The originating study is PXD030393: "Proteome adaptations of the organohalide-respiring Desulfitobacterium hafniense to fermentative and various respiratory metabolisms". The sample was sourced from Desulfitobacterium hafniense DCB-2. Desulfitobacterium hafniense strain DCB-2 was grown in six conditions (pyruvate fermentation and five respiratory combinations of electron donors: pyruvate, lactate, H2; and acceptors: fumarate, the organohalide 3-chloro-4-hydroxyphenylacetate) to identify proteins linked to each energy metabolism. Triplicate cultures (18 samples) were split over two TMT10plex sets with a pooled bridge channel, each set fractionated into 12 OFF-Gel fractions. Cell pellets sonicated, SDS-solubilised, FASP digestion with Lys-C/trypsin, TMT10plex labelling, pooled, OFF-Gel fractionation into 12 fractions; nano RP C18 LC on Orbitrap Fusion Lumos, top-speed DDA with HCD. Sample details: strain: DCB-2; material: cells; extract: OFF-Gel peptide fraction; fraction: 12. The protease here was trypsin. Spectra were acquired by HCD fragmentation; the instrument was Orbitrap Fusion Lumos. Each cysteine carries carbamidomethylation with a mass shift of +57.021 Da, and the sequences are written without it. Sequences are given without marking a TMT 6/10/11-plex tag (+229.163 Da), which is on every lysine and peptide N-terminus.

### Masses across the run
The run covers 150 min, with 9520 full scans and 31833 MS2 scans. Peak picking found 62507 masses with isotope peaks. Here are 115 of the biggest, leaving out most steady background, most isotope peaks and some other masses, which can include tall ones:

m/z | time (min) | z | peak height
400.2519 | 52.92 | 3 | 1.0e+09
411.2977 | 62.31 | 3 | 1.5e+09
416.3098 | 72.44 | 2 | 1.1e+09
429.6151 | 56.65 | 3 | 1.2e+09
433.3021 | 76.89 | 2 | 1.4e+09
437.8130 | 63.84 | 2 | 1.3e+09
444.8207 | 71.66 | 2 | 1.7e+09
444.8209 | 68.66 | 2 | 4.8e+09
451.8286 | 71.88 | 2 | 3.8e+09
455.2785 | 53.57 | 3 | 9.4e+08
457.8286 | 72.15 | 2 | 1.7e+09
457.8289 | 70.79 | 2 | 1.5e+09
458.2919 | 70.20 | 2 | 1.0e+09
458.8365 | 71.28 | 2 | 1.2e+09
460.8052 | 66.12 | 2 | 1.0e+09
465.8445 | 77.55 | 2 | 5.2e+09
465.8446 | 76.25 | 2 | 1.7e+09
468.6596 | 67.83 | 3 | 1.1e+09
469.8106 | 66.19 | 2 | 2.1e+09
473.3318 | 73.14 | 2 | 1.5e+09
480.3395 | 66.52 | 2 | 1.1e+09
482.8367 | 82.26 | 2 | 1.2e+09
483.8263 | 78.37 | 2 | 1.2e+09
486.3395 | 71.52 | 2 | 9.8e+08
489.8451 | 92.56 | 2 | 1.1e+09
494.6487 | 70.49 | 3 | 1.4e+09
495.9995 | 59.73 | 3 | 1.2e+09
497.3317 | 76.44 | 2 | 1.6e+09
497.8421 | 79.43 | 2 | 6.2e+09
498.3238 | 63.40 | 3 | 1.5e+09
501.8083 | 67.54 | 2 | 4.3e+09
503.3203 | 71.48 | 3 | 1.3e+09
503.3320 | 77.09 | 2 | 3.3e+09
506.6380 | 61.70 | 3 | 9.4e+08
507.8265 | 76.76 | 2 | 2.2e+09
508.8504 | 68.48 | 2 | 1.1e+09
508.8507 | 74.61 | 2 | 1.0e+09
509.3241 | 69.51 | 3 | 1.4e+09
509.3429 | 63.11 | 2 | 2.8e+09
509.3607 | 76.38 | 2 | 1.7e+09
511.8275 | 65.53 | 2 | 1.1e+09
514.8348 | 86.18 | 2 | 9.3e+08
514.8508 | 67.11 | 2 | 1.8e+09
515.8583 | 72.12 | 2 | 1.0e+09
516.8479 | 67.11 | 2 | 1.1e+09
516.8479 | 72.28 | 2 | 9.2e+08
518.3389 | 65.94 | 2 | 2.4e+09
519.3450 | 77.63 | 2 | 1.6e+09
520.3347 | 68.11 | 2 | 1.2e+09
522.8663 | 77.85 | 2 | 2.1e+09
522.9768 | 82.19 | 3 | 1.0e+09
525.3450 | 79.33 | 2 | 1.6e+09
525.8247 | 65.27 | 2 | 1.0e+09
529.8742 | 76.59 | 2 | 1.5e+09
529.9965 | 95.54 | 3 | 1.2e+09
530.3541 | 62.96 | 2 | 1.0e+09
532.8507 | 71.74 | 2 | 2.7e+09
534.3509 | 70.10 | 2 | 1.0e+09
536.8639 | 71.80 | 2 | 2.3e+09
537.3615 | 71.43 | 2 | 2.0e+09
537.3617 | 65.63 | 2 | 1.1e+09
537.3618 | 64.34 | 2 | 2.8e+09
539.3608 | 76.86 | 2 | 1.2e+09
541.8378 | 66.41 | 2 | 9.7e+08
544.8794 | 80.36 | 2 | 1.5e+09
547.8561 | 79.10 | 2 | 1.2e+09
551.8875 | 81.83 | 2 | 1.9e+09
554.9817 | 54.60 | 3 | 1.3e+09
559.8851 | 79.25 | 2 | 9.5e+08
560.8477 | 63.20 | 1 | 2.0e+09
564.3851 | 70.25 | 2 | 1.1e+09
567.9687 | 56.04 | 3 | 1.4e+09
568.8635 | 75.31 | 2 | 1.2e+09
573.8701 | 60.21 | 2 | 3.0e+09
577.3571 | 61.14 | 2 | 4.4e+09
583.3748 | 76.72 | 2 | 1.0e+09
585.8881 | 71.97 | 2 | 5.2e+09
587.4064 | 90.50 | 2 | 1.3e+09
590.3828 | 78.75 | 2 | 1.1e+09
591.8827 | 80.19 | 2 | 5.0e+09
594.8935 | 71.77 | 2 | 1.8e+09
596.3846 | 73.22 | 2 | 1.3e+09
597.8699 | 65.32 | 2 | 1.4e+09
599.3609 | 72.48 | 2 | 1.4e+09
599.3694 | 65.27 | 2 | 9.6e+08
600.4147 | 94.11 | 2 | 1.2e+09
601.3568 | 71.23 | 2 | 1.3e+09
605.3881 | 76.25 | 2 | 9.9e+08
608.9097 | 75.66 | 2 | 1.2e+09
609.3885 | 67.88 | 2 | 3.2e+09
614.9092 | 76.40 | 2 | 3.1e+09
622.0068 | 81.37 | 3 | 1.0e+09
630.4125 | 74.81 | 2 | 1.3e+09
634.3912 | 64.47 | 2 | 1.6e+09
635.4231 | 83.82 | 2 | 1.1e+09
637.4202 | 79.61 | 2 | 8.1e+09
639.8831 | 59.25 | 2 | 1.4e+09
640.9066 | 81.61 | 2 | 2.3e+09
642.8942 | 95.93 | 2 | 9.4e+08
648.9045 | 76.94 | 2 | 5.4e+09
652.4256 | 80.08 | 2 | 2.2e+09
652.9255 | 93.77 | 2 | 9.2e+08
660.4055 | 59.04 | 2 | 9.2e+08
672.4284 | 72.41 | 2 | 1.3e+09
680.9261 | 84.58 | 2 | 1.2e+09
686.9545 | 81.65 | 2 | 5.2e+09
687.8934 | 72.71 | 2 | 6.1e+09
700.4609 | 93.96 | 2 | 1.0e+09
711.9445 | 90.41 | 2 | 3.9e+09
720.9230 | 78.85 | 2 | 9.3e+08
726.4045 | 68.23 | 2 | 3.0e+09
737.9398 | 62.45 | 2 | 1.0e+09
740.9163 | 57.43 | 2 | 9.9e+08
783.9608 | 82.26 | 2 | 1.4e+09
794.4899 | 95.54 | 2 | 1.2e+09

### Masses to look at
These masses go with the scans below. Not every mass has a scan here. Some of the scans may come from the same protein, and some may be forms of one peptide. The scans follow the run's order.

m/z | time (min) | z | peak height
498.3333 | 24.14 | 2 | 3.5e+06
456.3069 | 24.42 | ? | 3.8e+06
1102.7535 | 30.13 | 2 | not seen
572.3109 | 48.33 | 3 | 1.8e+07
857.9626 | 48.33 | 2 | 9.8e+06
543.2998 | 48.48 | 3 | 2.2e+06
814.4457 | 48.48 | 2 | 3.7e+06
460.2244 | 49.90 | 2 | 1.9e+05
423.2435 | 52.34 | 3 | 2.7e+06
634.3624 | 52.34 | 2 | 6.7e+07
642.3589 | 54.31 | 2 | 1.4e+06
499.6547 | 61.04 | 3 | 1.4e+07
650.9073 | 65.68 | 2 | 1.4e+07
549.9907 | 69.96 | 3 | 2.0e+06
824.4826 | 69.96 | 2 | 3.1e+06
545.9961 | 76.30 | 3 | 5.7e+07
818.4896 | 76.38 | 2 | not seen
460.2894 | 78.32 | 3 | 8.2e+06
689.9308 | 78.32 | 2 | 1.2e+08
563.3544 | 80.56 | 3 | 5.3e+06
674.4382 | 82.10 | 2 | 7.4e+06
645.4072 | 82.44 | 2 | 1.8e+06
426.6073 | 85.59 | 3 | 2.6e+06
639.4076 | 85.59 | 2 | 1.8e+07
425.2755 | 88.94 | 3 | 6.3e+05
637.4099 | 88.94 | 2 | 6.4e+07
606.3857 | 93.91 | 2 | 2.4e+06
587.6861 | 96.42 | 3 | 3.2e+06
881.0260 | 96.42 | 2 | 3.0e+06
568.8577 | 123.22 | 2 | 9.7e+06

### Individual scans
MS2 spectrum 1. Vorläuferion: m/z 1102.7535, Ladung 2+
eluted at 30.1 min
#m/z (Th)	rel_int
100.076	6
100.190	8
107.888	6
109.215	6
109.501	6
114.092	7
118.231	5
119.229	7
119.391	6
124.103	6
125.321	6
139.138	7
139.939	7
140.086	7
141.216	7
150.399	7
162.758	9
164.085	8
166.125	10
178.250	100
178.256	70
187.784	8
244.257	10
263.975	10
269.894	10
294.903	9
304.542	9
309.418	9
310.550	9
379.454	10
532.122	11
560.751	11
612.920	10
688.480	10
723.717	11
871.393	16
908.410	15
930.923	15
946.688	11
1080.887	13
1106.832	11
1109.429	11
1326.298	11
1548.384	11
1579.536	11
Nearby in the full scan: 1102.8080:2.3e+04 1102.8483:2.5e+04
Top candidate: no confident match

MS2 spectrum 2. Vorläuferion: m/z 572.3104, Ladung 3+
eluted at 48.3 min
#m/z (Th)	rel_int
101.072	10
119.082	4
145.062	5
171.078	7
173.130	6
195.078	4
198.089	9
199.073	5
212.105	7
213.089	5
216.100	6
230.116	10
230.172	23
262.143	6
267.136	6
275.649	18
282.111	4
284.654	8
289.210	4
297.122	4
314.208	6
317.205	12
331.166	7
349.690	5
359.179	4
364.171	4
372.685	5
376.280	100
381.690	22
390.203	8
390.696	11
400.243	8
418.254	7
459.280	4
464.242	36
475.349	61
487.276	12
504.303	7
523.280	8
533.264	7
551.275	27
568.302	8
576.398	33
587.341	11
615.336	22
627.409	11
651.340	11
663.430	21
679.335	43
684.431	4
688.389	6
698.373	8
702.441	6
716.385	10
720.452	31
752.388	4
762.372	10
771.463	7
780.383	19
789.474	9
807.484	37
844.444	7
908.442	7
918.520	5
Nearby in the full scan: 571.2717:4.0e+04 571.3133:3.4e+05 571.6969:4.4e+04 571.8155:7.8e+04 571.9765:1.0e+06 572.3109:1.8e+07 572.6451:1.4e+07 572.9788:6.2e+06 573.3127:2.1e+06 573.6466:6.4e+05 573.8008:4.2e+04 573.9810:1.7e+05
Top candidate: SM(+15.99)SQTQSGSTVK
Assignment confidence: 99%
Alternatives: -
Protein: Protease 1 (P15636, Achromobacter lyticus), a common contaminant
What each peak is:
Imm-Q	101.072
SG internal	145.062
SQ-H2O internal	198.089
QT-H2O internal	212.105
SQ internal	216.100
QT internal	230.116
cleaved tag	230.172
a1	289.210
b1	317.205
y1	376.280
b2-CH4SO	400.243
b2	464.242
y2	475.349
b3-CH4SO	487.276
a3	523.280
b3-H2O	533.264
b3	551.275
y3	576.398
b4-CH4SO	615.336
a4	651.340
y4	663.430
b4	679.335
y5-H2O	702.441
b5-CH4SO	716.385
y5	720.452
a5	752.388
b5-H2O	762.372
b5	780.383
y6-H2O	789.474
y6	807.484
b6-CH4SO	844.444
b6	908.442
y7-NH3	918.520

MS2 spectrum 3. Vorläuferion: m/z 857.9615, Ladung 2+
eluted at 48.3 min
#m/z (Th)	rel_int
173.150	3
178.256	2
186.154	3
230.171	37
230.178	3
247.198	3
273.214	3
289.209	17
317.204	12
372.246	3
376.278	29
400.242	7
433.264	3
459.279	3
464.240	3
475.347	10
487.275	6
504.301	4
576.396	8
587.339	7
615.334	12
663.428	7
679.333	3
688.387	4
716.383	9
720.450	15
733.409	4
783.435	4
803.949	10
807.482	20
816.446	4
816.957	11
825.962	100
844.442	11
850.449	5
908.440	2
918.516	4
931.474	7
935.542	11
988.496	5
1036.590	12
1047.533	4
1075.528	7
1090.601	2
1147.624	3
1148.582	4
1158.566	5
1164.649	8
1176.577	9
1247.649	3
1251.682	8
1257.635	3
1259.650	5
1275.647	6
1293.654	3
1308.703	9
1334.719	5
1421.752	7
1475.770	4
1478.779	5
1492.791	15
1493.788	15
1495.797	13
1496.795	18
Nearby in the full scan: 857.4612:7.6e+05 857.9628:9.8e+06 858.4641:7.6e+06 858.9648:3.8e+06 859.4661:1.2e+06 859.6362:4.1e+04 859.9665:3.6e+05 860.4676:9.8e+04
The same neutral mass as scan 2, at another charge and at about the same time. Recurring here: scan 2's b4, b6, y1, y2, y3, y4, y5 and y6.
Top candidate: SM(+15.99)SQTQSGSTVK
Assignment confidence: 99%
Alternatives: -
Protein: Protease 1 (P15636, Achromobacter lyticus), a common contaminant
What each peak is:
cleaved tag	230.171
a1	289.209
b1	317.204
y1	376.278
b2-CH4SO	400.242
b2	464.240
y2	475.347
b3-CH4SO	487.275
y3	576.396
b4-CH4SO	615.334
y4	663.428
b4	679.333
b5-CH4SO	716.383
y5	720.450
y6	807.482
p-CH4SO++	825.962
b6-CH4SO	844.442
b6	908.440
y7-NH3	918.516
b7-CH4SO	931.474
y7	935.542
b8-CH4SO	988.496
y8	1036.590
b9-CH4SO	1075.528
y9-NH3	1147.624
y9	1164.649
b10-CH4SO	1176.577
y10	1251.682
b11-CH4SO	1275.647
y11-CH4SO	1334.719

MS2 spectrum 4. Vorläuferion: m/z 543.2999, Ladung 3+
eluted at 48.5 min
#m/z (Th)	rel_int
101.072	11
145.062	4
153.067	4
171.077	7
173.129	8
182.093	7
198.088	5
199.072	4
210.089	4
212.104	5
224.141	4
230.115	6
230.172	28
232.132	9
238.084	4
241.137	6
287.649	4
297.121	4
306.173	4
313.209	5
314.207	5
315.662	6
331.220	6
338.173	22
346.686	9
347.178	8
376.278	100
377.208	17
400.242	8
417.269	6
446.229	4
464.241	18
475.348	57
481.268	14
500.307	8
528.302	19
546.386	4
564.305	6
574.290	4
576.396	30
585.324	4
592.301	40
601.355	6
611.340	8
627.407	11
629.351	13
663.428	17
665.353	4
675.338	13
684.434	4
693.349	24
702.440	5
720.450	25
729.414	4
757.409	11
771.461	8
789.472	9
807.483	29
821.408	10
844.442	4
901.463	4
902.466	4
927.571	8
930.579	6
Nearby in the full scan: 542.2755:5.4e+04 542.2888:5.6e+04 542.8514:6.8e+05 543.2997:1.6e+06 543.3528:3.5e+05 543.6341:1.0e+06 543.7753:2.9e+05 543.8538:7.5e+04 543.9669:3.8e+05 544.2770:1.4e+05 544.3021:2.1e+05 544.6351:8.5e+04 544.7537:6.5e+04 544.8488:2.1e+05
Compared with scan 3, the neutral mass is about 87.03 Da lighter. The peaks in common include that scan's y1, y2, y3, y4, y5 and y6. Shifted by that mass: that scan's b2 to 377.208 (b1 here), b4 to 592.301 (b3 here), b6 to 821.408 (b5 here).
Top candidate: M(+15.99)SQTQSGSTVK
Assignment confidence: 99%
Alternatives: -
Protein: Protease 1 (P15636, Achromobacter lyticus), a common contaminant
What each peak is:
Imm-Q	101.072
SG internal	145.062
QT-H2O internal	212.104
QT internal	230.115
cleaved tag	230.172
y1	376.278
b1	377.208
b2-CH4SO	400.242
b2-H2O	446.229
b2	464.241
y2	475.348
b3-CH4SO	528.302
a3	564.305
b3-H2O	574.290
y3	576.396
b3	592.301
b4-CH4SO	629.351
y4	663.428
a4	665.353
b4-H2O	675.338
b4	693.349
y5-H2O	702.440
y5	720.450
b5-CH4SO	757.409
y6-H2O	789.472
y6	807.483
b5	821.408
b6-CH4SO	844.442
b7-CH4SO	901.463
b7-CH4SO isotope	902.466

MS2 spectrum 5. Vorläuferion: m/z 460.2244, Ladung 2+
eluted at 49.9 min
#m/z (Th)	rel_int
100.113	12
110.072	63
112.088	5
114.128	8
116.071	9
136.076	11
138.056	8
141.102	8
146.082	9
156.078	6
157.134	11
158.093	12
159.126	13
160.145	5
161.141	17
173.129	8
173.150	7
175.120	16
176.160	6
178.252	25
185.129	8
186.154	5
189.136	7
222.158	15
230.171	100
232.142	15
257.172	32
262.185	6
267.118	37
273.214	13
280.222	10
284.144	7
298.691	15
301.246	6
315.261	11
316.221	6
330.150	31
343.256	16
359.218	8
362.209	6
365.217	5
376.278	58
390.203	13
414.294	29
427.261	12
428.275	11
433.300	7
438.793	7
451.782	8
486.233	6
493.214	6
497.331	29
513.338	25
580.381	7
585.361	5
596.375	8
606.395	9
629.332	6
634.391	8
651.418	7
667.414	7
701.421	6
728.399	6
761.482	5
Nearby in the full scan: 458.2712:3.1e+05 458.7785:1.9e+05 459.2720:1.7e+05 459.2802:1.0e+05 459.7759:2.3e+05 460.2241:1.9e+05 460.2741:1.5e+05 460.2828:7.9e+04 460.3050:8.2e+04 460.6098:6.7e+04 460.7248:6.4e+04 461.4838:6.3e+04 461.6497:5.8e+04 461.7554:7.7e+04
Top candidate: not identified

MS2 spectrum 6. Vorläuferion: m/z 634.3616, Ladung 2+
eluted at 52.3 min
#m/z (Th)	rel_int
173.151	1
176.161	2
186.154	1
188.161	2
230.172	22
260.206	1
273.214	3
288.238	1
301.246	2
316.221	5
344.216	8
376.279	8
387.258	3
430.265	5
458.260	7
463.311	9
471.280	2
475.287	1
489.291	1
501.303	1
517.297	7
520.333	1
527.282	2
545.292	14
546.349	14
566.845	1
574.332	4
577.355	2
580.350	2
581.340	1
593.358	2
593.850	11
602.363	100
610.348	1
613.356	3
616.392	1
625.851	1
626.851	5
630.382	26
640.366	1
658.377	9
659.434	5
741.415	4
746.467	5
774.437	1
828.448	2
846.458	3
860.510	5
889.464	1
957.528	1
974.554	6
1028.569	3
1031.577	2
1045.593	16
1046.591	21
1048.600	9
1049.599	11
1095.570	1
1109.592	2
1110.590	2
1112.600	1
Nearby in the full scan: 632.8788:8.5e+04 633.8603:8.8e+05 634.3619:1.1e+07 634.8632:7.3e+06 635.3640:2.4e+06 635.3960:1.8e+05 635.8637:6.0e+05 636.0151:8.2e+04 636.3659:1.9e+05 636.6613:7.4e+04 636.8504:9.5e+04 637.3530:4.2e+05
Top candidate: NNSIM(+15.99)SK
Assignment confidence: 99%
Alternatives: -
Protein: NAD-dependent epimerase/dehydratase (Dhaf_4463, B8FVR4)
What each peak is:
cleaved tag	230.172
a1	316.221
b1	344.216
y1	376.279
a2	430.265
b2	458.260
y2	463.311
a3	517.297
b3-H2O	527.282
b3	545.292
y3-CH4SO	546.349
p-CH4SO++	602.363
y3	610.348
p-NH3++	625.851
a4	630.382
b4-H2O	640.366
b4	658.377
y4-CH4SO	659.434
b5-CH4SO	741.415
y5-CH4SO	746.467
b6-CH4SO	828.448
y6-CH4SO	860.510

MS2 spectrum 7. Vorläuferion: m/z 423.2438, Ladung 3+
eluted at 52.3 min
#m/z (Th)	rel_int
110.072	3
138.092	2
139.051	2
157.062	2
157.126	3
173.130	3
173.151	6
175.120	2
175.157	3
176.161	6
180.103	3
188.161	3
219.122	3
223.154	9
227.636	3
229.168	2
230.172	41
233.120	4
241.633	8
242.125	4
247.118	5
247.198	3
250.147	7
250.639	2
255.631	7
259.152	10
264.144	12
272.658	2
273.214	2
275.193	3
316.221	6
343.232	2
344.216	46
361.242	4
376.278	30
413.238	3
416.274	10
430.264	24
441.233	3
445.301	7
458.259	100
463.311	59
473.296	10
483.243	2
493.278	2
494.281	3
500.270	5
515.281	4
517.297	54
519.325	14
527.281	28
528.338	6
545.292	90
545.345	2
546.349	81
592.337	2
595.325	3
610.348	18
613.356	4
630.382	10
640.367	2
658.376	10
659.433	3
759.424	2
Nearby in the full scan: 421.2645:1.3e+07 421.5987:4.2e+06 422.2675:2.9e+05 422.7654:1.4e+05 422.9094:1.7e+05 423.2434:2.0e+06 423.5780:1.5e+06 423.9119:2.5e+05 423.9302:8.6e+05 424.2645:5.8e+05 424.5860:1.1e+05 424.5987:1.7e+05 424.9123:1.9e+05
The same neutral mass as scan 6, at another charge and at about the same time. Recurring here: that scan's b1, b2, b3, b4, y1, y2 and y3.
Top candidate: NNSIM(+15.99)SK
Assignment confidence: 99%
Alternatives: -
Protein: NAD-dependent epimerase/dehydratase (Dhaf_4463, B8FVR4)
What each peak is:
y2-H2O++	223.154
cleaved tag	230.172
a1	316.221
b1	344.216
y1	376.278
a2	430.264
b2-NH3	441.233
y2-H2O	445.301
b2	458.259
y2	463.311
a3	517.297
b3-H2O	527.281
b3	545.292
y3-CH4SO	546.349
y3-H2O	592.337
y3	610.348
a4	630.382
b4-H2O	640.367
b4	658.376
y4-CH4SO	659.433

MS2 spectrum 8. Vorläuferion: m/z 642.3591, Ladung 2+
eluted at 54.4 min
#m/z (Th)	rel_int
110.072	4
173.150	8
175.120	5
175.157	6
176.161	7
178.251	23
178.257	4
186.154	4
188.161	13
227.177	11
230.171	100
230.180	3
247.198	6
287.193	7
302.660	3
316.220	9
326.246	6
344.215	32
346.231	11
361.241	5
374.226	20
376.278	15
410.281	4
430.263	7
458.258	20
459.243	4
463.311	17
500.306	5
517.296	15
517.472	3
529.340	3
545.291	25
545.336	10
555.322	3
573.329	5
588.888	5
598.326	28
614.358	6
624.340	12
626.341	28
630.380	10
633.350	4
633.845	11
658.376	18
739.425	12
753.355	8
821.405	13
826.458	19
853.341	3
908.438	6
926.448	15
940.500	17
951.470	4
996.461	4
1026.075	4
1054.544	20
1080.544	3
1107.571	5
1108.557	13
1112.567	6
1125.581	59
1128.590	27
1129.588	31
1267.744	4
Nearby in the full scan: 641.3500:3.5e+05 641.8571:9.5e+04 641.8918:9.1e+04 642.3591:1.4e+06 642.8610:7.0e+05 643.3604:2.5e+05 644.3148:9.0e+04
Relative to scan 7, this peptide measures about 15.99 Da heavier. Recurring here: scan 7's b1, b2, b3, b4, y1 and y2. Shifted by that mass: that scan's y3 to 626.341.
Top candidate: NNSIM(+31.99)SK
Assignment confidence: 90%
Alternatives: -
Protein: NAD-dependent epimerase/dehydratase (Dhaf_4463, B8FVR4)
What each peak is:
cleaved tag	230.171
a1	316.220
b1	344.215
y1	376.278
a2	430.263
b2	458.258
y2	463.311
a3	517.296
b3	545.291
y3	626.341
a4	630.380
p-H2O++	633.350
p-NH3++	633.845
b4	658.376
y4	739.425
b5	821.405
y5	826.458
b6	908.438
y6	940.500

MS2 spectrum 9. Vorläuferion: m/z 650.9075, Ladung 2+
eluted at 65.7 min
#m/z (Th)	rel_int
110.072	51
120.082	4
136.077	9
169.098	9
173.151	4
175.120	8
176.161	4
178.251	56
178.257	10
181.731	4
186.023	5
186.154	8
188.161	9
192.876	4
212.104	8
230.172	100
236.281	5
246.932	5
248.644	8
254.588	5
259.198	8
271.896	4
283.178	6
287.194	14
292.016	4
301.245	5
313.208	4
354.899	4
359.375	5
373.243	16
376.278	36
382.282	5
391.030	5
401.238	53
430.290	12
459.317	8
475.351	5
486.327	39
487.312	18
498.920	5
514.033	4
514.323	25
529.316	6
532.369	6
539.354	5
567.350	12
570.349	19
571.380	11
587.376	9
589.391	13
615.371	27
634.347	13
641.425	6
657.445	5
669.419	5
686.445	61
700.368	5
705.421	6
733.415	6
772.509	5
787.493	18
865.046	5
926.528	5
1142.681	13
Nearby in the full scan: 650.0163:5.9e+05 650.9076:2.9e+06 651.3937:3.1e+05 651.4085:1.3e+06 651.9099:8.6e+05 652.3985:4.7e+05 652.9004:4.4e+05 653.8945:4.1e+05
Top candidate: GNITPGGVK
Assignment confidence: 99%
Alternatives: -
Protein: NADH dehydrogenase (Ubiquinone) 30 kDa subunit (Dhaf_4284, B8FUL9)
What each peak is:
PGG internal	212.104
cleaved tag	230.172
a1	259.198
b1	287.194
a2	373.243
y1	376.278
b2	401.238
y2	475.351
a3	486.327
b3	514.323
y3	532.369
y4-H2O	571.380
a4	587.376
y4	589.391
b4	615.371
y5-NH3	669.419
y5	686.445
y6	787.493

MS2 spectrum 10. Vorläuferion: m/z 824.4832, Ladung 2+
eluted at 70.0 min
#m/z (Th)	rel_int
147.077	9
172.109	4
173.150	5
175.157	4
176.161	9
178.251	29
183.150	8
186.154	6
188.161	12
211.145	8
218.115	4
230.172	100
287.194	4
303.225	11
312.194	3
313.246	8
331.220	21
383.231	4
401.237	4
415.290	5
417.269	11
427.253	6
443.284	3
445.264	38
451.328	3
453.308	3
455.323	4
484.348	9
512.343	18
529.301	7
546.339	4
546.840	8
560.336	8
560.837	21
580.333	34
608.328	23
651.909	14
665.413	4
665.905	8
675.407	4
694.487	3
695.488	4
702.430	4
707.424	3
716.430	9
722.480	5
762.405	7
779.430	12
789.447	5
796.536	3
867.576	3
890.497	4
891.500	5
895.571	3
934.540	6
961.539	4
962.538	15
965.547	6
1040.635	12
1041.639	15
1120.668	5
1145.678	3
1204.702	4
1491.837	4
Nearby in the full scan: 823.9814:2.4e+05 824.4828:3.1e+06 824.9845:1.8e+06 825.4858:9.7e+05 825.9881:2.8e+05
Top candidate: TNYPGKPLTAQ
Assignment confidence: 99%
Alternatives: -
Protein: Prokaryotic membrane lipoprotein lipid attachment site profile (Dhaf_4456, B8FVQ8)
What each peak is:
y1	147.077
y2	218.115
cleaved tag	230.172
a1	303.225
PLT internal	312.194
b1	331.220
PLTA internal	383.231
a2	417.269
b2-H2O	427.253
b2	445.264
PGK internal	512.343
y5	529.301
b6++	560.336
a3	580.333
b3	608.328
YPGK internal	675.407
PGKPL internal	722.480
b5	762.405
y8	1040.635
y8 isotope	1041.639

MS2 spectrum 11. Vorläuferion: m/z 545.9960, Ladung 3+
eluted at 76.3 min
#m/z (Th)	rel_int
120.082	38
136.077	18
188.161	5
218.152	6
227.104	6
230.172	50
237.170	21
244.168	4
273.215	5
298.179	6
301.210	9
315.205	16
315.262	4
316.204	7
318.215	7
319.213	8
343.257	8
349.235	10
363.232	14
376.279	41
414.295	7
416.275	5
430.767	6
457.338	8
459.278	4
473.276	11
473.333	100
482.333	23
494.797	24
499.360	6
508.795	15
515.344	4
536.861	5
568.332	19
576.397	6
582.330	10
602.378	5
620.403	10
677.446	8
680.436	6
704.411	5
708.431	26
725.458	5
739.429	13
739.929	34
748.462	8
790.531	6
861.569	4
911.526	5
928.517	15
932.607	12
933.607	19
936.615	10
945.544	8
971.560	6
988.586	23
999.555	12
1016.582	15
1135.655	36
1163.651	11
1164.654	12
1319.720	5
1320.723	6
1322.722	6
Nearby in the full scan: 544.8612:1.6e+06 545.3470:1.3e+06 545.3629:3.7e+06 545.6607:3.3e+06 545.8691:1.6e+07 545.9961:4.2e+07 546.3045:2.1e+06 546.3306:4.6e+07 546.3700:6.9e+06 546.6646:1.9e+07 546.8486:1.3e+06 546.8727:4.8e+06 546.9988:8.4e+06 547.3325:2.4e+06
Top candidate: IRPEYGAFPK
Assignment confidence: 99%
Alternatives: -
Protein: NAD-dependent epimerase/dehydratase (Dhaf_4463, B8FVR4)
What each peak is:
Imm-F	120.082
Imm-Y	136.077
PE internal	227.104
cleaved tag	230.172
y2++	237.170
a1	315.262
b1	343.257
b4++	363.232
y1	376.279
b6++	473.276
y2	473.333
b2-NH3	482.333
b2	499.360
b7++	508.795
b8++	582.330
y3	620.403
b4-NH3	708.431
b4	725.458
y5	748.462
y6	911.526
b6-NH3	928.517
b6	945.544
a7	988.586
b7-NH3	999.555
b7	1016.582
a8	1135.655
b8	1163.651
b8 isotope	1164.654

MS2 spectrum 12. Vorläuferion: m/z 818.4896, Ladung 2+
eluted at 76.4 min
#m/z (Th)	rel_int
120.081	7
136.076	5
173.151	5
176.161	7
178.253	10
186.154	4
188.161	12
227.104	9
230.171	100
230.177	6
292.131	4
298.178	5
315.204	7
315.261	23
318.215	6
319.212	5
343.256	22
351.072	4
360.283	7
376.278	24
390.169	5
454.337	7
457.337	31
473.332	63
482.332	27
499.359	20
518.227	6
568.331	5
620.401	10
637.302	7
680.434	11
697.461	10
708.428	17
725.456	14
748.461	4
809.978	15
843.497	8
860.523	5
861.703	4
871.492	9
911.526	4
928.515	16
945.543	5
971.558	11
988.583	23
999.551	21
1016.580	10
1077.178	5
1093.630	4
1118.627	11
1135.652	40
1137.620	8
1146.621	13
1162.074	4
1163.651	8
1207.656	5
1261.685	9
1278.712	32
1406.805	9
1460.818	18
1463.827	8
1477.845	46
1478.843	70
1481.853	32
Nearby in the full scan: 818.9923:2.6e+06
The same neutral mass as scan 11, in a different charge state and at about the same time. Recurring here: scan 11's b6, b7, b8, y1, y2, y3, y5 and y6.
Top candidate: IRPEYGAFPK
Assignment confidence: 99%
Alternatives: -
Protein: NAD-dependent epimerase/dehydratase (Dhaf_4463, B8FVR4)
What each peak is:
Imm-F	120.081
Imm-Y	136.076
cleaved tag	230.171
YGA internal	292.131
a1	315.261
b1	343.256
y1	376.278
PEY internal	390.169
y2	473.332
b2-NH3	482.332
b2	499.359
PEYGA internal	518.227
y3	620.401
a4	697.461
b4-NH3	708.428
b4	725.456
y5	748.461
p-NH3++	809.978
b5-NH3	871.492
y6	911.526
b6-NH3	928.515
b6	945.543
a7	988.583
b7-NH3	999.551
b7	1016.580
a8	1135.652
y8	1137.620
b8-NH3	1146.621
b8	1163.651

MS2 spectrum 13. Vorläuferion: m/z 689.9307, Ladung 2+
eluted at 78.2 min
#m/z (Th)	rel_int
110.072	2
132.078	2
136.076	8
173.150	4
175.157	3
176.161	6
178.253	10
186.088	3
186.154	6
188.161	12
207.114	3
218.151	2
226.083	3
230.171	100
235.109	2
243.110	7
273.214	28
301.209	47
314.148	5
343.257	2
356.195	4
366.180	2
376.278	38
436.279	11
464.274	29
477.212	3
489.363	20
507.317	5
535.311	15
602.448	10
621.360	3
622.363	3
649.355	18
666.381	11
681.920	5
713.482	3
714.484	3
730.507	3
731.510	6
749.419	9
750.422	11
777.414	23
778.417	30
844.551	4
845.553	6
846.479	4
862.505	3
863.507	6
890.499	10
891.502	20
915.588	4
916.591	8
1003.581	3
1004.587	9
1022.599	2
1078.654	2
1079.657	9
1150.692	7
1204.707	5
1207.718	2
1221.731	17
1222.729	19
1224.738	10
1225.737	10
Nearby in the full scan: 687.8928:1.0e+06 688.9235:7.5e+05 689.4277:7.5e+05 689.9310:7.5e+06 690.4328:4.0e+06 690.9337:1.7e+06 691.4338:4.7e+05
Top candidate: AYANQLIK
Assignment confidence: 99%
Alternatives: -
Protein: Prokaryotic membrane lipoprotein lipid attachment site profile (Dhaf_4456, B8FVQ8)
What each peak is:
Imm-Y	136.076
AN internal	186.088
YA-CO internal	207.114
cleaved tag	230.171
YA internal	235.109
NQ internal	243.110
a1	273.214
b1	301.209
ANQ internal	314.148
NQL internal	356.195
y1	376.278
a2	436.279
b2	464.274
YANQ internal	477.212
y2	489.363
a3	507.317
b3	535.311
y3	602.448
a4	621.360
b4	649.355
y4-NH3	713.482
y4	730.507
a5	749.419
b5	777.414
y5	844.551
a6	862.505
b6	890.499
y6	915.588
b7	1003.581
y7	1078.654

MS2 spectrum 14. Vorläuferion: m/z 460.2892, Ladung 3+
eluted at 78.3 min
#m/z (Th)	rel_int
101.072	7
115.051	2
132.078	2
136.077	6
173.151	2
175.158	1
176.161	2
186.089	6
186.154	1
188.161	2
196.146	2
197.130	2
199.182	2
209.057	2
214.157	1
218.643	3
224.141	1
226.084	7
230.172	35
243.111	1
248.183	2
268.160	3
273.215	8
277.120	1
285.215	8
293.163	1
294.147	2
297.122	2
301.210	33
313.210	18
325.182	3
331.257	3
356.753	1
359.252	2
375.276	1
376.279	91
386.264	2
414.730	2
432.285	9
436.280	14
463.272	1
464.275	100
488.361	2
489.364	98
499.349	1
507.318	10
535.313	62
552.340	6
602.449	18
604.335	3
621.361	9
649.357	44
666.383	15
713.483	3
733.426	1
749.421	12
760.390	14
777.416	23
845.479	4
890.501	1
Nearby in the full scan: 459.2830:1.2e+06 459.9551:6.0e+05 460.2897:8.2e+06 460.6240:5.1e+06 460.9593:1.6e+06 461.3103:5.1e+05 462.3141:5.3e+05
Same neutral mass as scan 13, at another charge and at about the same time. Shared peaks include that scan's b2, b3, b4, b5, b6, y1, y2 and y3.
Top candidate: AYANQLIK
Assignment confidence: 99%
Alternatives: -
Protein: Prokaryotic membrane lipoprotein lipid attachment site profile (Dhaf_4456, B8FVQ8)
What each peak is:
Imm-Q	101.072
Imm-Y	136.077
AN internal	186.089
cleaved tag	230.172
NQ internal	243.111
a1	273.215
b1	301.210
y1-NH3	359.252
y1	376.279
a2	436.280
b2	464.275
y2	489.364
a3	507.318
b3	535.313
y3	602.449
a4	621.361
b4	649.357
y4-NH3	713.483
a5	749.421
b5-NH3	760.390
b5	777.416
b6	890.501

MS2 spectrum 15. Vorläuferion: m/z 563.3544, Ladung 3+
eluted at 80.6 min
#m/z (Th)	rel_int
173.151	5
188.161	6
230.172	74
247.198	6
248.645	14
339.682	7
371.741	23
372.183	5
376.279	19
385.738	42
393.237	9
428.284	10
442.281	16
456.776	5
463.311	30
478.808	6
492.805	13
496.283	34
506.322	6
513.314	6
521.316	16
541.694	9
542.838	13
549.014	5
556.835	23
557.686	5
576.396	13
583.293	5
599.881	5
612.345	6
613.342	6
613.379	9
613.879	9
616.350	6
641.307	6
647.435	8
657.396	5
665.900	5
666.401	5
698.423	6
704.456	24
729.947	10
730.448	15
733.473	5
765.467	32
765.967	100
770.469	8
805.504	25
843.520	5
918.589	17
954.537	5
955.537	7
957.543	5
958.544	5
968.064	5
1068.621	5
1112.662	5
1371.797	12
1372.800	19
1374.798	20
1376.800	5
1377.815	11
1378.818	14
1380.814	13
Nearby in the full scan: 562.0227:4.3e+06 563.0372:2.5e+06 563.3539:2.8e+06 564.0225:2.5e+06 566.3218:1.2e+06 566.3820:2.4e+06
Top candidate: YYKAQLSK
Assignment confidence: 99%
Alternatives: -
Protein: NADH:flavin oxidoreductase/NADH oxidase (Dhaf_4602, B8FXK2)
What each peak is:
cleaved tag	230.172
y1	376.279
b1	393.237
y2	463.311
b4++	492.805
b5++	556.835
y3	576.396
b6++	613.379
b6++ isotope	613.879
y4	704.456
b5	1112.662

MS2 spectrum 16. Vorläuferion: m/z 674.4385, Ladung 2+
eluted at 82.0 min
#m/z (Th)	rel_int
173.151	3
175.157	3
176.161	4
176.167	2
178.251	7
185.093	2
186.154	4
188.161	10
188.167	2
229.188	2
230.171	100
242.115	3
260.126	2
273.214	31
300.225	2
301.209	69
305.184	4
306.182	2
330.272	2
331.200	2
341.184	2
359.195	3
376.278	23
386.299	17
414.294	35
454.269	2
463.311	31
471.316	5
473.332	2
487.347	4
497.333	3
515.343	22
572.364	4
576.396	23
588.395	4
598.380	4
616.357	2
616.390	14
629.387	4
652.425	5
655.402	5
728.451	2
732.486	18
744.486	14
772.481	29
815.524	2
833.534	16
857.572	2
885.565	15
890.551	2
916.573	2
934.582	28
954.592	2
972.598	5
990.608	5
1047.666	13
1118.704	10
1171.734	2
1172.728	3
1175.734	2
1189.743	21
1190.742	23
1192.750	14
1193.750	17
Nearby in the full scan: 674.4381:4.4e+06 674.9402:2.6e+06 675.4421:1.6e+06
Top candidate: AITTGVLSK
Assignment confidence: 99%
Alternatives: -
Protein: NADH dehydrogenase (Ubiquinone) 30 kDa subunit (Dhaf_4284, B8FUL9)
What each peak is:
cleaved tag	230.171
TTG-H2O internal	242.115
TTG internal	260.126
a1	273.214
b1	301.209
TTGV internal	359.195
y1	376.278
a2	386.299
b2	414.294
y2	463.311
a3	487.347
b3-H2O	497.333
b3	515.343
y3	576.396
a4	588.395
b4-H2O	598.380
b4	616.390
b5-H2O	655.402
y5	732.486
a6	744.486
b6	772.481
y6-H2O	815.524
y6	833.534
a7	857.572
b7	885.565
y7-H2O	916.573
y7	934.582
b8-H2O	954.592
b8	972.598
y8	1047.666

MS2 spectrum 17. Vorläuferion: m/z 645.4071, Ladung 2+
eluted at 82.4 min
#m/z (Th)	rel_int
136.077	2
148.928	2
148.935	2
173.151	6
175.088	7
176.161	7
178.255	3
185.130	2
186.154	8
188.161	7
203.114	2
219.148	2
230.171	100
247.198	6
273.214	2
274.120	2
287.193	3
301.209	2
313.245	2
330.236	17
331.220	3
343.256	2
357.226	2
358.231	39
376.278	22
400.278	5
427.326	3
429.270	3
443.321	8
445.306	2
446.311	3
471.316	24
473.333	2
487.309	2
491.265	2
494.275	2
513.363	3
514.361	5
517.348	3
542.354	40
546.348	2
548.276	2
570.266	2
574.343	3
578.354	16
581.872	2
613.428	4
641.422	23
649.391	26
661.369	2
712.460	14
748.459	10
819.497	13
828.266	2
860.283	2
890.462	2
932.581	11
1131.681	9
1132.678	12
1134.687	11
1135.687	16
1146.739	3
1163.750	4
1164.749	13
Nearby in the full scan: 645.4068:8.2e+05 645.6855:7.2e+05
Top candidate: QLAVAW(+15.99)K
Assignment confidence: 90%
Alternatives: -
Protein: Phage shock protein A, PspA (Dhaf_3317, B8G2I5)
What each peak is:
LA internal	185.130
cleaved tag	230.171
AW(+15.99) internal	274.120
a1	330.236
b1	358.231
y1	376.278
a2	443.321
b2	471.316
a3	514.361
b3	542.354
y2	578.354
a4	613.428
b4	641.422
y3	649.391
b5	712.460
y4	748.459
y5	819.497
y6	932.581

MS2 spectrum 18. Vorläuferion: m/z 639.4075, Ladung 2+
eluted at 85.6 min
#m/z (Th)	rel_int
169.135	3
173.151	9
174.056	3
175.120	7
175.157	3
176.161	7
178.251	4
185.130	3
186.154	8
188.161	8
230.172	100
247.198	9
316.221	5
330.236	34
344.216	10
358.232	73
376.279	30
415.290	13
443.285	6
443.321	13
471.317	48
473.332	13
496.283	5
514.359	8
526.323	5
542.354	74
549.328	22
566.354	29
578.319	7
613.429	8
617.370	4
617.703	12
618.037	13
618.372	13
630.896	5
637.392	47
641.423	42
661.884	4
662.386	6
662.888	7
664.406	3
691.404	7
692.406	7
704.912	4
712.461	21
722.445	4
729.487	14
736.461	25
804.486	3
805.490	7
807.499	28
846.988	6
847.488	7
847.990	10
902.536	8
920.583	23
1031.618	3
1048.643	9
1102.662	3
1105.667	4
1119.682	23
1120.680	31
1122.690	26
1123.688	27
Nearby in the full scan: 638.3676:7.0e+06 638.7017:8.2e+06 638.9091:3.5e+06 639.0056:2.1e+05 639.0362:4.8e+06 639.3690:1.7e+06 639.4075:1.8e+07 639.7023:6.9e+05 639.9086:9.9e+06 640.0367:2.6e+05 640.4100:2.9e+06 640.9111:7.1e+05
Relative to scan 17, the neutral mass is about 12.00 Da lighter. The peaks in common include that scan's b1, b2, b3, b4, b5 and y1. Shifted by that mass: scan 17's y2 to 566.354, y3 to 637.392, y4 to 736.461, y5 to 807.499, y6 to 920.583.
Top candidate: QLAVAW(+3.99)K
Assignment confidence: 90%
Alternatives: -
Protein: Phage shock protein A, PspA (Dhaf_3317, B8G2I5)
What each peak is:
LA internal	185.130
cleaved tag	230.172
a1	330.236
b1	358.232
y1	376.279
a2	443.321
b2	471.317
a3	514.359
b3	542.354
y2-NH3	549.328
y2	566.354
a4	613.429
p-NH3++	630.896
y3	637.392
b4	641.423
b5	712.461
y4	736.461
y5	807.499
b6	902.536
y6	920.583

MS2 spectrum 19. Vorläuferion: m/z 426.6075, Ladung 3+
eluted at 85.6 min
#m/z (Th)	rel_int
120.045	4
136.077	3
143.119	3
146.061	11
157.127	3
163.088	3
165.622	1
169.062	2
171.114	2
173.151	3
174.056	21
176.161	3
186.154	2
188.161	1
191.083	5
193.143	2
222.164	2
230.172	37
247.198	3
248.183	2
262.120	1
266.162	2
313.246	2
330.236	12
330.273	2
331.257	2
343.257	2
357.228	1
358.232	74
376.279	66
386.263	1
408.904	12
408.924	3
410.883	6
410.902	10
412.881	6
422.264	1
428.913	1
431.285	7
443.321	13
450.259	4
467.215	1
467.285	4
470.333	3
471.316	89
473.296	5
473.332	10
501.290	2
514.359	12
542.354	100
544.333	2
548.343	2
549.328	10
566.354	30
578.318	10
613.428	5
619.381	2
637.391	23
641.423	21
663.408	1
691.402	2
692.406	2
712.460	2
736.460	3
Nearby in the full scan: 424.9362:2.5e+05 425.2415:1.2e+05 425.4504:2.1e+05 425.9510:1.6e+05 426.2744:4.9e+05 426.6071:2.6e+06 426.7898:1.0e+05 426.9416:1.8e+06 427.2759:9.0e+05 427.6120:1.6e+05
Same neutral mass as scan 18, at another charge and at about the same time. Shared peaks include that scan's b2, b3, b4, b5, y1, y2, y3 and y4.
Top candidate: QLAVAW(+3.99)K
Assignment confidence: 90%
Alternatives: -
Protein: Phage shock protein A, PspA (Dhaf_3317, B8G2I5)
What each peak is:
AV-CO internal	143.119
AV internal	171.114
cleaved tag	230.172
AW(+3.99) internal	262.120
a1	330.236
b1	358.232
y1	376.279
a2	443.321
b2	471.316
a3	514.359
b3	542.354
y2-H2O	548.343
y2-NH3	549.328
y2	566.354
a4	613.428
y3-H2O	619.381
y3	637.391
b4	641.423
b5	712.460
y4	736.460

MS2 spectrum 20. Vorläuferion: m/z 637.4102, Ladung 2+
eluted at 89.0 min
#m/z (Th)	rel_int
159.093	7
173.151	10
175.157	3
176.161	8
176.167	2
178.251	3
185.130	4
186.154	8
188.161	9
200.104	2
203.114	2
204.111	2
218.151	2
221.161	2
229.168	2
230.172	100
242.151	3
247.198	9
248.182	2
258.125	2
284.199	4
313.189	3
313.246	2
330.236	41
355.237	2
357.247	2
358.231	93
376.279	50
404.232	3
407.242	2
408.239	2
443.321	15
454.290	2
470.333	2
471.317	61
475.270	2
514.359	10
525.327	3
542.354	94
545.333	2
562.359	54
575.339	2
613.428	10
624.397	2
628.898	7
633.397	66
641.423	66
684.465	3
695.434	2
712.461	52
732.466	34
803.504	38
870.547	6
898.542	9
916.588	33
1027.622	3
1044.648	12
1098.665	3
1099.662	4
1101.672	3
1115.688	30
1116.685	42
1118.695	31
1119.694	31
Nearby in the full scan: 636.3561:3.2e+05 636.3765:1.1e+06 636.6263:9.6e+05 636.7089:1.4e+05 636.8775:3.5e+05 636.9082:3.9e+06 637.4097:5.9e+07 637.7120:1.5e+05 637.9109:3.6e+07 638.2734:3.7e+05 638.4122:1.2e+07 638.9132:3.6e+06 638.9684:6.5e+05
Against scan 18, the neutral mass is about 3.99 Da lighter. The peaks in common include scan 18's b1, b2, b3, b4, b5 and y1. Shifted by that mass: scan 18's b6 to 898.542, y2 to 562.359, y3 to 633.397, y4 to 732.466, y5 to 803.504.
Top candidate: QLAVAWK
Assignment confidence: 99%
Alternatives: -
Protein: Phage shock protein A, PspA (Dhaf_3317, B8G2I5)
What each peak is:
Imm-W	159.093
LA internal	185.130
cleaved tag	230.172
AVA internal	242.151
AW internal	258.125
LAV internal	284.199
a1	330.236
LAVA internal	355.237
b1	358.231
y1	376.279
a2	443.321
b2-NH3	454.290
b2	471.317
a3	514.359
b3-NH3	525.327
b3	542.354
y2-NH3	545.333
y2	562.359
a4	613.428
b4-NH3	624.397
p-NH3++	628.898
y3	633.397
b4	641.423
a5	684.465
b5-NH3	695.434
b5	712.461
y4	732.466
y5	803.504
a6	870.547
b6	898.542
y6	916.588

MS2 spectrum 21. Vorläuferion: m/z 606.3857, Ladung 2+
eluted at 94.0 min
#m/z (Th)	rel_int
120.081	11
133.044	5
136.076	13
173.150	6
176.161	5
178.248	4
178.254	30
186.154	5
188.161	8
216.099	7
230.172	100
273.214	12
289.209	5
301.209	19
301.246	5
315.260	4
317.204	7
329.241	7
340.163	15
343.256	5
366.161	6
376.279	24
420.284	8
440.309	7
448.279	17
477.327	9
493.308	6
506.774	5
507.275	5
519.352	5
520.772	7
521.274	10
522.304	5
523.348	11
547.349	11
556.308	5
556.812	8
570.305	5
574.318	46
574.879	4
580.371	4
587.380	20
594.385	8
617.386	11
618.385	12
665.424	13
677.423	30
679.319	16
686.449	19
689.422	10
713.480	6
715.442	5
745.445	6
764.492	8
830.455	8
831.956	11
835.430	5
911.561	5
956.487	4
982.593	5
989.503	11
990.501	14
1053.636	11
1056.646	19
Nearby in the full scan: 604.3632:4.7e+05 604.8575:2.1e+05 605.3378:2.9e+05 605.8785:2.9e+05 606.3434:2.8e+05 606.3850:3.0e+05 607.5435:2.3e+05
Top candidate: AFVAAFK
Assignment confidence: 99%
Alternatives: -
Protein: Transcriptional regulator, AraC family (Dhaf_3480, B8FQ37)
What each peak is:
Imm-F	120.081
cleaved tag	230.172
a1	273.214
b1	301.209
y1	376.279
a2	420.284
b2	448.279
a3	519.352
y2	523.348
b3	547.349
y3	594.385
b4	618.385
y4	665.424
b5	689.422
y5	764.492
y6	911.561

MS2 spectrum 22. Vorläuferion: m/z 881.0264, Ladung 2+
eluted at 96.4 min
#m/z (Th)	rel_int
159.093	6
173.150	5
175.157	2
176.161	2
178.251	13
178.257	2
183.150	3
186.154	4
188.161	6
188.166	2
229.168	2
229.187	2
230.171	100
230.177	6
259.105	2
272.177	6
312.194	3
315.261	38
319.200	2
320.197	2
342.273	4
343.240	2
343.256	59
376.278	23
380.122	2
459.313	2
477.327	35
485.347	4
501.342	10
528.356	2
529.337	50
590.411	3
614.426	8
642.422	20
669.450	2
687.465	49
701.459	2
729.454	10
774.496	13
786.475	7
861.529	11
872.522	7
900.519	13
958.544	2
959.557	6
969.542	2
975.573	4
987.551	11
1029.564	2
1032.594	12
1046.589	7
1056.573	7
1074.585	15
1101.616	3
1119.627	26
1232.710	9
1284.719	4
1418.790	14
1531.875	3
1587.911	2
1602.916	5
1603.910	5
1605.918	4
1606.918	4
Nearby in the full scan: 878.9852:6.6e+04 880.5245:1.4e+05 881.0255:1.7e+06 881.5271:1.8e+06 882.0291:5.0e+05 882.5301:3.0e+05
Top candidate: IWISGNSSPITK
Assignment confidence: 99%
Alternatives: -
Protein: Bacterial Pleckstrin homology domain-containing protein (Dhaf_2968, B8FYR8)
What each peak is:
Imm-W	159.093
cleaved tag	230.171
SGN internal	259.105
PIT internal	312.194
a1	315.261
b1	343.256
y1	376.278
y2-H2O	459.313
y2	477.327
a2	501.342
b2	529.337
y3	590.411
a3	614.426
b3	642.422
y4-H2O	669.450
y4	687.465
a4	701.459
b4	729.454
y5	774.496
b5	786.475
y6	861.529
a6	872.522
b6	900.519
y7-NH3	958.544
a7	959.557
b7-H2O	969.542
y7	975.573
b7	987.551
y8	1032.594
a8	1046.589
b8-H2O	1056.573
b8	1074.585
y9-H2O	1101.616
y9	1119.627
y10	1232.710
b10	1284.719
y11	1418.790

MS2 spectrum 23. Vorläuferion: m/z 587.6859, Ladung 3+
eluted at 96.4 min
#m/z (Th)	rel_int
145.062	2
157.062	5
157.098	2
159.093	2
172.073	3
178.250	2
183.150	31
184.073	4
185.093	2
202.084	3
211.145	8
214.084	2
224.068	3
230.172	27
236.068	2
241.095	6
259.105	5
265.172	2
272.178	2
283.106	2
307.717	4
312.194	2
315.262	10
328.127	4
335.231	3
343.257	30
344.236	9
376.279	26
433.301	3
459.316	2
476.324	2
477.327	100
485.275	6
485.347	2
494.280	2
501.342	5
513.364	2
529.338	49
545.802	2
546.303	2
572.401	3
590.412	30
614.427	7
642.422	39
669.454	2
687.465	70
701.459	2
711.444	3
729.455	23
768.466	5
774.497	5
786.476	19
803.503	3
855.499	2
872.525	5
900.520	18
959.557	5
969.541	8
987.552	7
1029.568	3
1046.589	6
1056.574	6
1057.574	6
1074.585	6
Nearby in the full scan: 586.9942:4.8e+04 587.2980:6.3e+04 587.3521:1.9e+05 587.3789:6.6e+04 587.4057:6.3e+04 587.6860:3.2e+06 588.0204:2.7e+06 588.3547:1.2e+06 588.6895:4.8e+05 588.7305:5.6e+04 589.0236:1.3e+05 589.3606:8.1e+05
The same neutral mass as scan 22, at another charge and at about the same time. The peaks in common include scan 22's b6, b7, b8, y1, y2, y3, y4 and y5.
Top candidate: IWISGNSSPITK
Assignment confidence: 99%
Alternatives: -
Protein: Bacterial Pleckstrin homology domain-containing protein (Dhaf_2968, B8FYR8)
What each peak is:
SG internal	145.062
SP-CO internal	157.098
Imm-W	159.093
GN internal	172.073
PI-CO internal	183.150
NS-H2O internal	184.073
SP internal	185.093
NS internal	202.084
PI internal	211.145
cleaved tag	230.172
SGN-H2O internal	241.095
SGN internal	259.105
PIT internal	312.194
a1	315.262
y4-H2O++	335.231
b1	343.257
y4++	344.236
y1	376.279
y2-H2O	459.316
y2	477.327
a2	501.342
b2	529.338
y3-H2O	572.401
y3	590.412
a3	614.427
b3	642.422
y4-H2O	669.454
y4	687.465
a4	701.459
b4-H2O	711.444
b4	729.455
b5-H2O	768.466
y5	774.497
b5	786.476
a6	872.525
b6	900.520
a7	959.557
b7-H2O	969.541
b7	987.552
a8	1046.589
b8-H2O	1056.574
b8-H2O isotope	1057.574
b8	1074.585

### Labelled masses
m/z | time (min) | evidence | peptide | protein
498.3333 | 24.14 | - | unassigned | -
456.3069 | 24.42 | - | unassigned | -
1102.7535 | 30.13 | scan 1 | unassigned | -
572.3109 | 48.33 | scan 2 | SM(+15.99)SQTQSGSTVK | Protease 1 (P15636) of Achromobacter lyticus, a contaminant
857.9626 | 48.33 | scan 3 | SM(+15.99)SQTQSGSTVK | Protease 1 (P15636) of Achromobacter lyticus, a contaminant
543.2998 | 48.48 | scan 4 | M(+15.99)SQTQSGSTVK | Protease 1 (P15636) of Achromobacter lyticus, a contaminant
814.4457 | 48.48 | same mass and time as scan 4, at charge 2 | M(+15.99)SQTQSGSTVK | Protease 1 (P15636) of Achromobacter lyticus, a contaminant
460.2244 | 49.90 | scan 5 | unassigned | -
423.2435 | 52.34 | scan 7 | NNSIM(+15.99)SK | NAD-dependent epimerase/dehydratase (B8FVR4)
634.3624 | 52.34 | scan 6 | NNSIM(+15.99)SK | NAD-dependent epimerase/dehydratase (B8FVR4)
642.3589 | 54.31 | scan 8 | NNSIM(+31.99)SK | NAD-dependent epimerase/dehydratase (B8FVR4)
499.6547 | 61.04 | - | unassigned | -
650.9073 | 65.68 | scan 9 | GNITPGGVK | NADH dehydrogenase (Ubiquinone) 30 kDa subunit (B8FUL9)
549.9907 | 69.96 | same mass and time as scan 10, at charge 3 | TNYPGKPLTAQ | Prokaryotic membrane lipoprotein lipid attachment site profile (B8FVQ8)
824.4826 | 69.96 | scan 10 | TNYPGKPLTAQ | Prokaryotic membrane lipoprotein lipid attachment site profile (B8FVQ8)
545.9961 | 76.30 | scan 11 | IRPEYGAFPK | NAD-dependent epimerase/dehydratase (B8FVR4)
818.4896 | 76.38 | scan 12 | IRPEYGAFPK | NAD-dependent epimerase/dehydratase (B8FVR4)
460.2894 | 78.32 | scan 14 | AYANQLIK | Prokaryotic membrane lipoprotein lipid attachment site profile (B8FVQ8)
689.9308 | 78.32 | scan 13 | AYANQLIK | Prokaryotic membrane lipoprotein lipid attachment site profile (B8FVQ8)
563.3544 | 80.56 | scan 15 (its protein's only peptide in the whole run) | YYKAQLSK | NADH:flavin oxidoreductase/NADH oxidase (B8FXK2) (rests on one peptide)
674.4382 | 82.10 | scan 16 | AITTGVLSK | NADH dehydrogenase (Ubiquinone) 30 kDa subunit (B8FUL9)
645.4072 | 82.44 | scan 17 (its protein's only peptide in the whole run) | QLAVAW(+15.99)K | Phage shock protein A, PspA (B8G2I5) (rests on one peptide)
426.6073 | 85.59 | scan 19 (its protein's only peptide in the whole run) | QLAVAW(+3.99)K | Phage shock protein A, PspA (B8G2I5) (rests on one peptide)
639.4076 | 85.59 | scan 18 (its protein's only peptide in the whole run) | QLAVAW(+3.99)K | Phage shock protein A, PspA (B8G2I5) (rests on one peptide)
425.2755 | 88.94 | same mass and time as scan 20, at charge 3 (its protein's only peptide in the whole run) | QLAVAWK | Phage shock protein A, PspA (B8G2I5) (rests on one peptide)
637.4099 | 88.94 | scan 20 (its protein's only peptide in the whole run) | QLAVAWK | Phage shock protein A, PspA (B8G2I5) (rests on one peptide)
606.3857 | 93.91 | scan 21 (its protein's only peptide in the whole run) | AFVAAFK | Transcriptional regulator, AraC family (B8FQ37) (rests on one peptide)
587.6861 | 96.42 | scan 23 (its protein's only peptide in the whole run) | IWISGNSSPITK | Bacterial Pleckstrin homology domain-containing protein (B8FYR8) (rests on one peptide)
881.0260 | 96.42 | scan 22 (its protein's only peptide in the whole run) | IWISGNSSPITK | Bacterial Pleckstrin homology domain-containing protein (B8FYR8) (rests on one peptide)
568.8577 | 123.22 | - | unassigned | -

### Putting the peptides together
- Scans 2, 3 and 4: 2 peptides of Protease 1 (P15636, Achromobacter lyticus), a common contaminant. These scans cover residues 300-311 of its 653 residues.
- Scans 6, 7, 8, 11 and 12: 2 peptides of NAD-dependent epimerase/dehydratase (Dhaf_4463, B8FVR4). These scans cover residues 174-180 and 251-260 of its 285 residues.
- Scans 9 and 16: 2 peptides of NADH dehydrogenase (Ubiquinone) 30 kDa subunit (Dhaf_4284, B8FUL9). These scans cover residues 331-339 and 378-386 of its 551 residues.
- Scans 10, 13 and 14: 2 peptides of Prokaryotic membrane lipoprotein lipid attachment site profile (Dhaf_4456, B8FVQ8). These scans cover residues 100-107 and 115-125 of its 140 residues.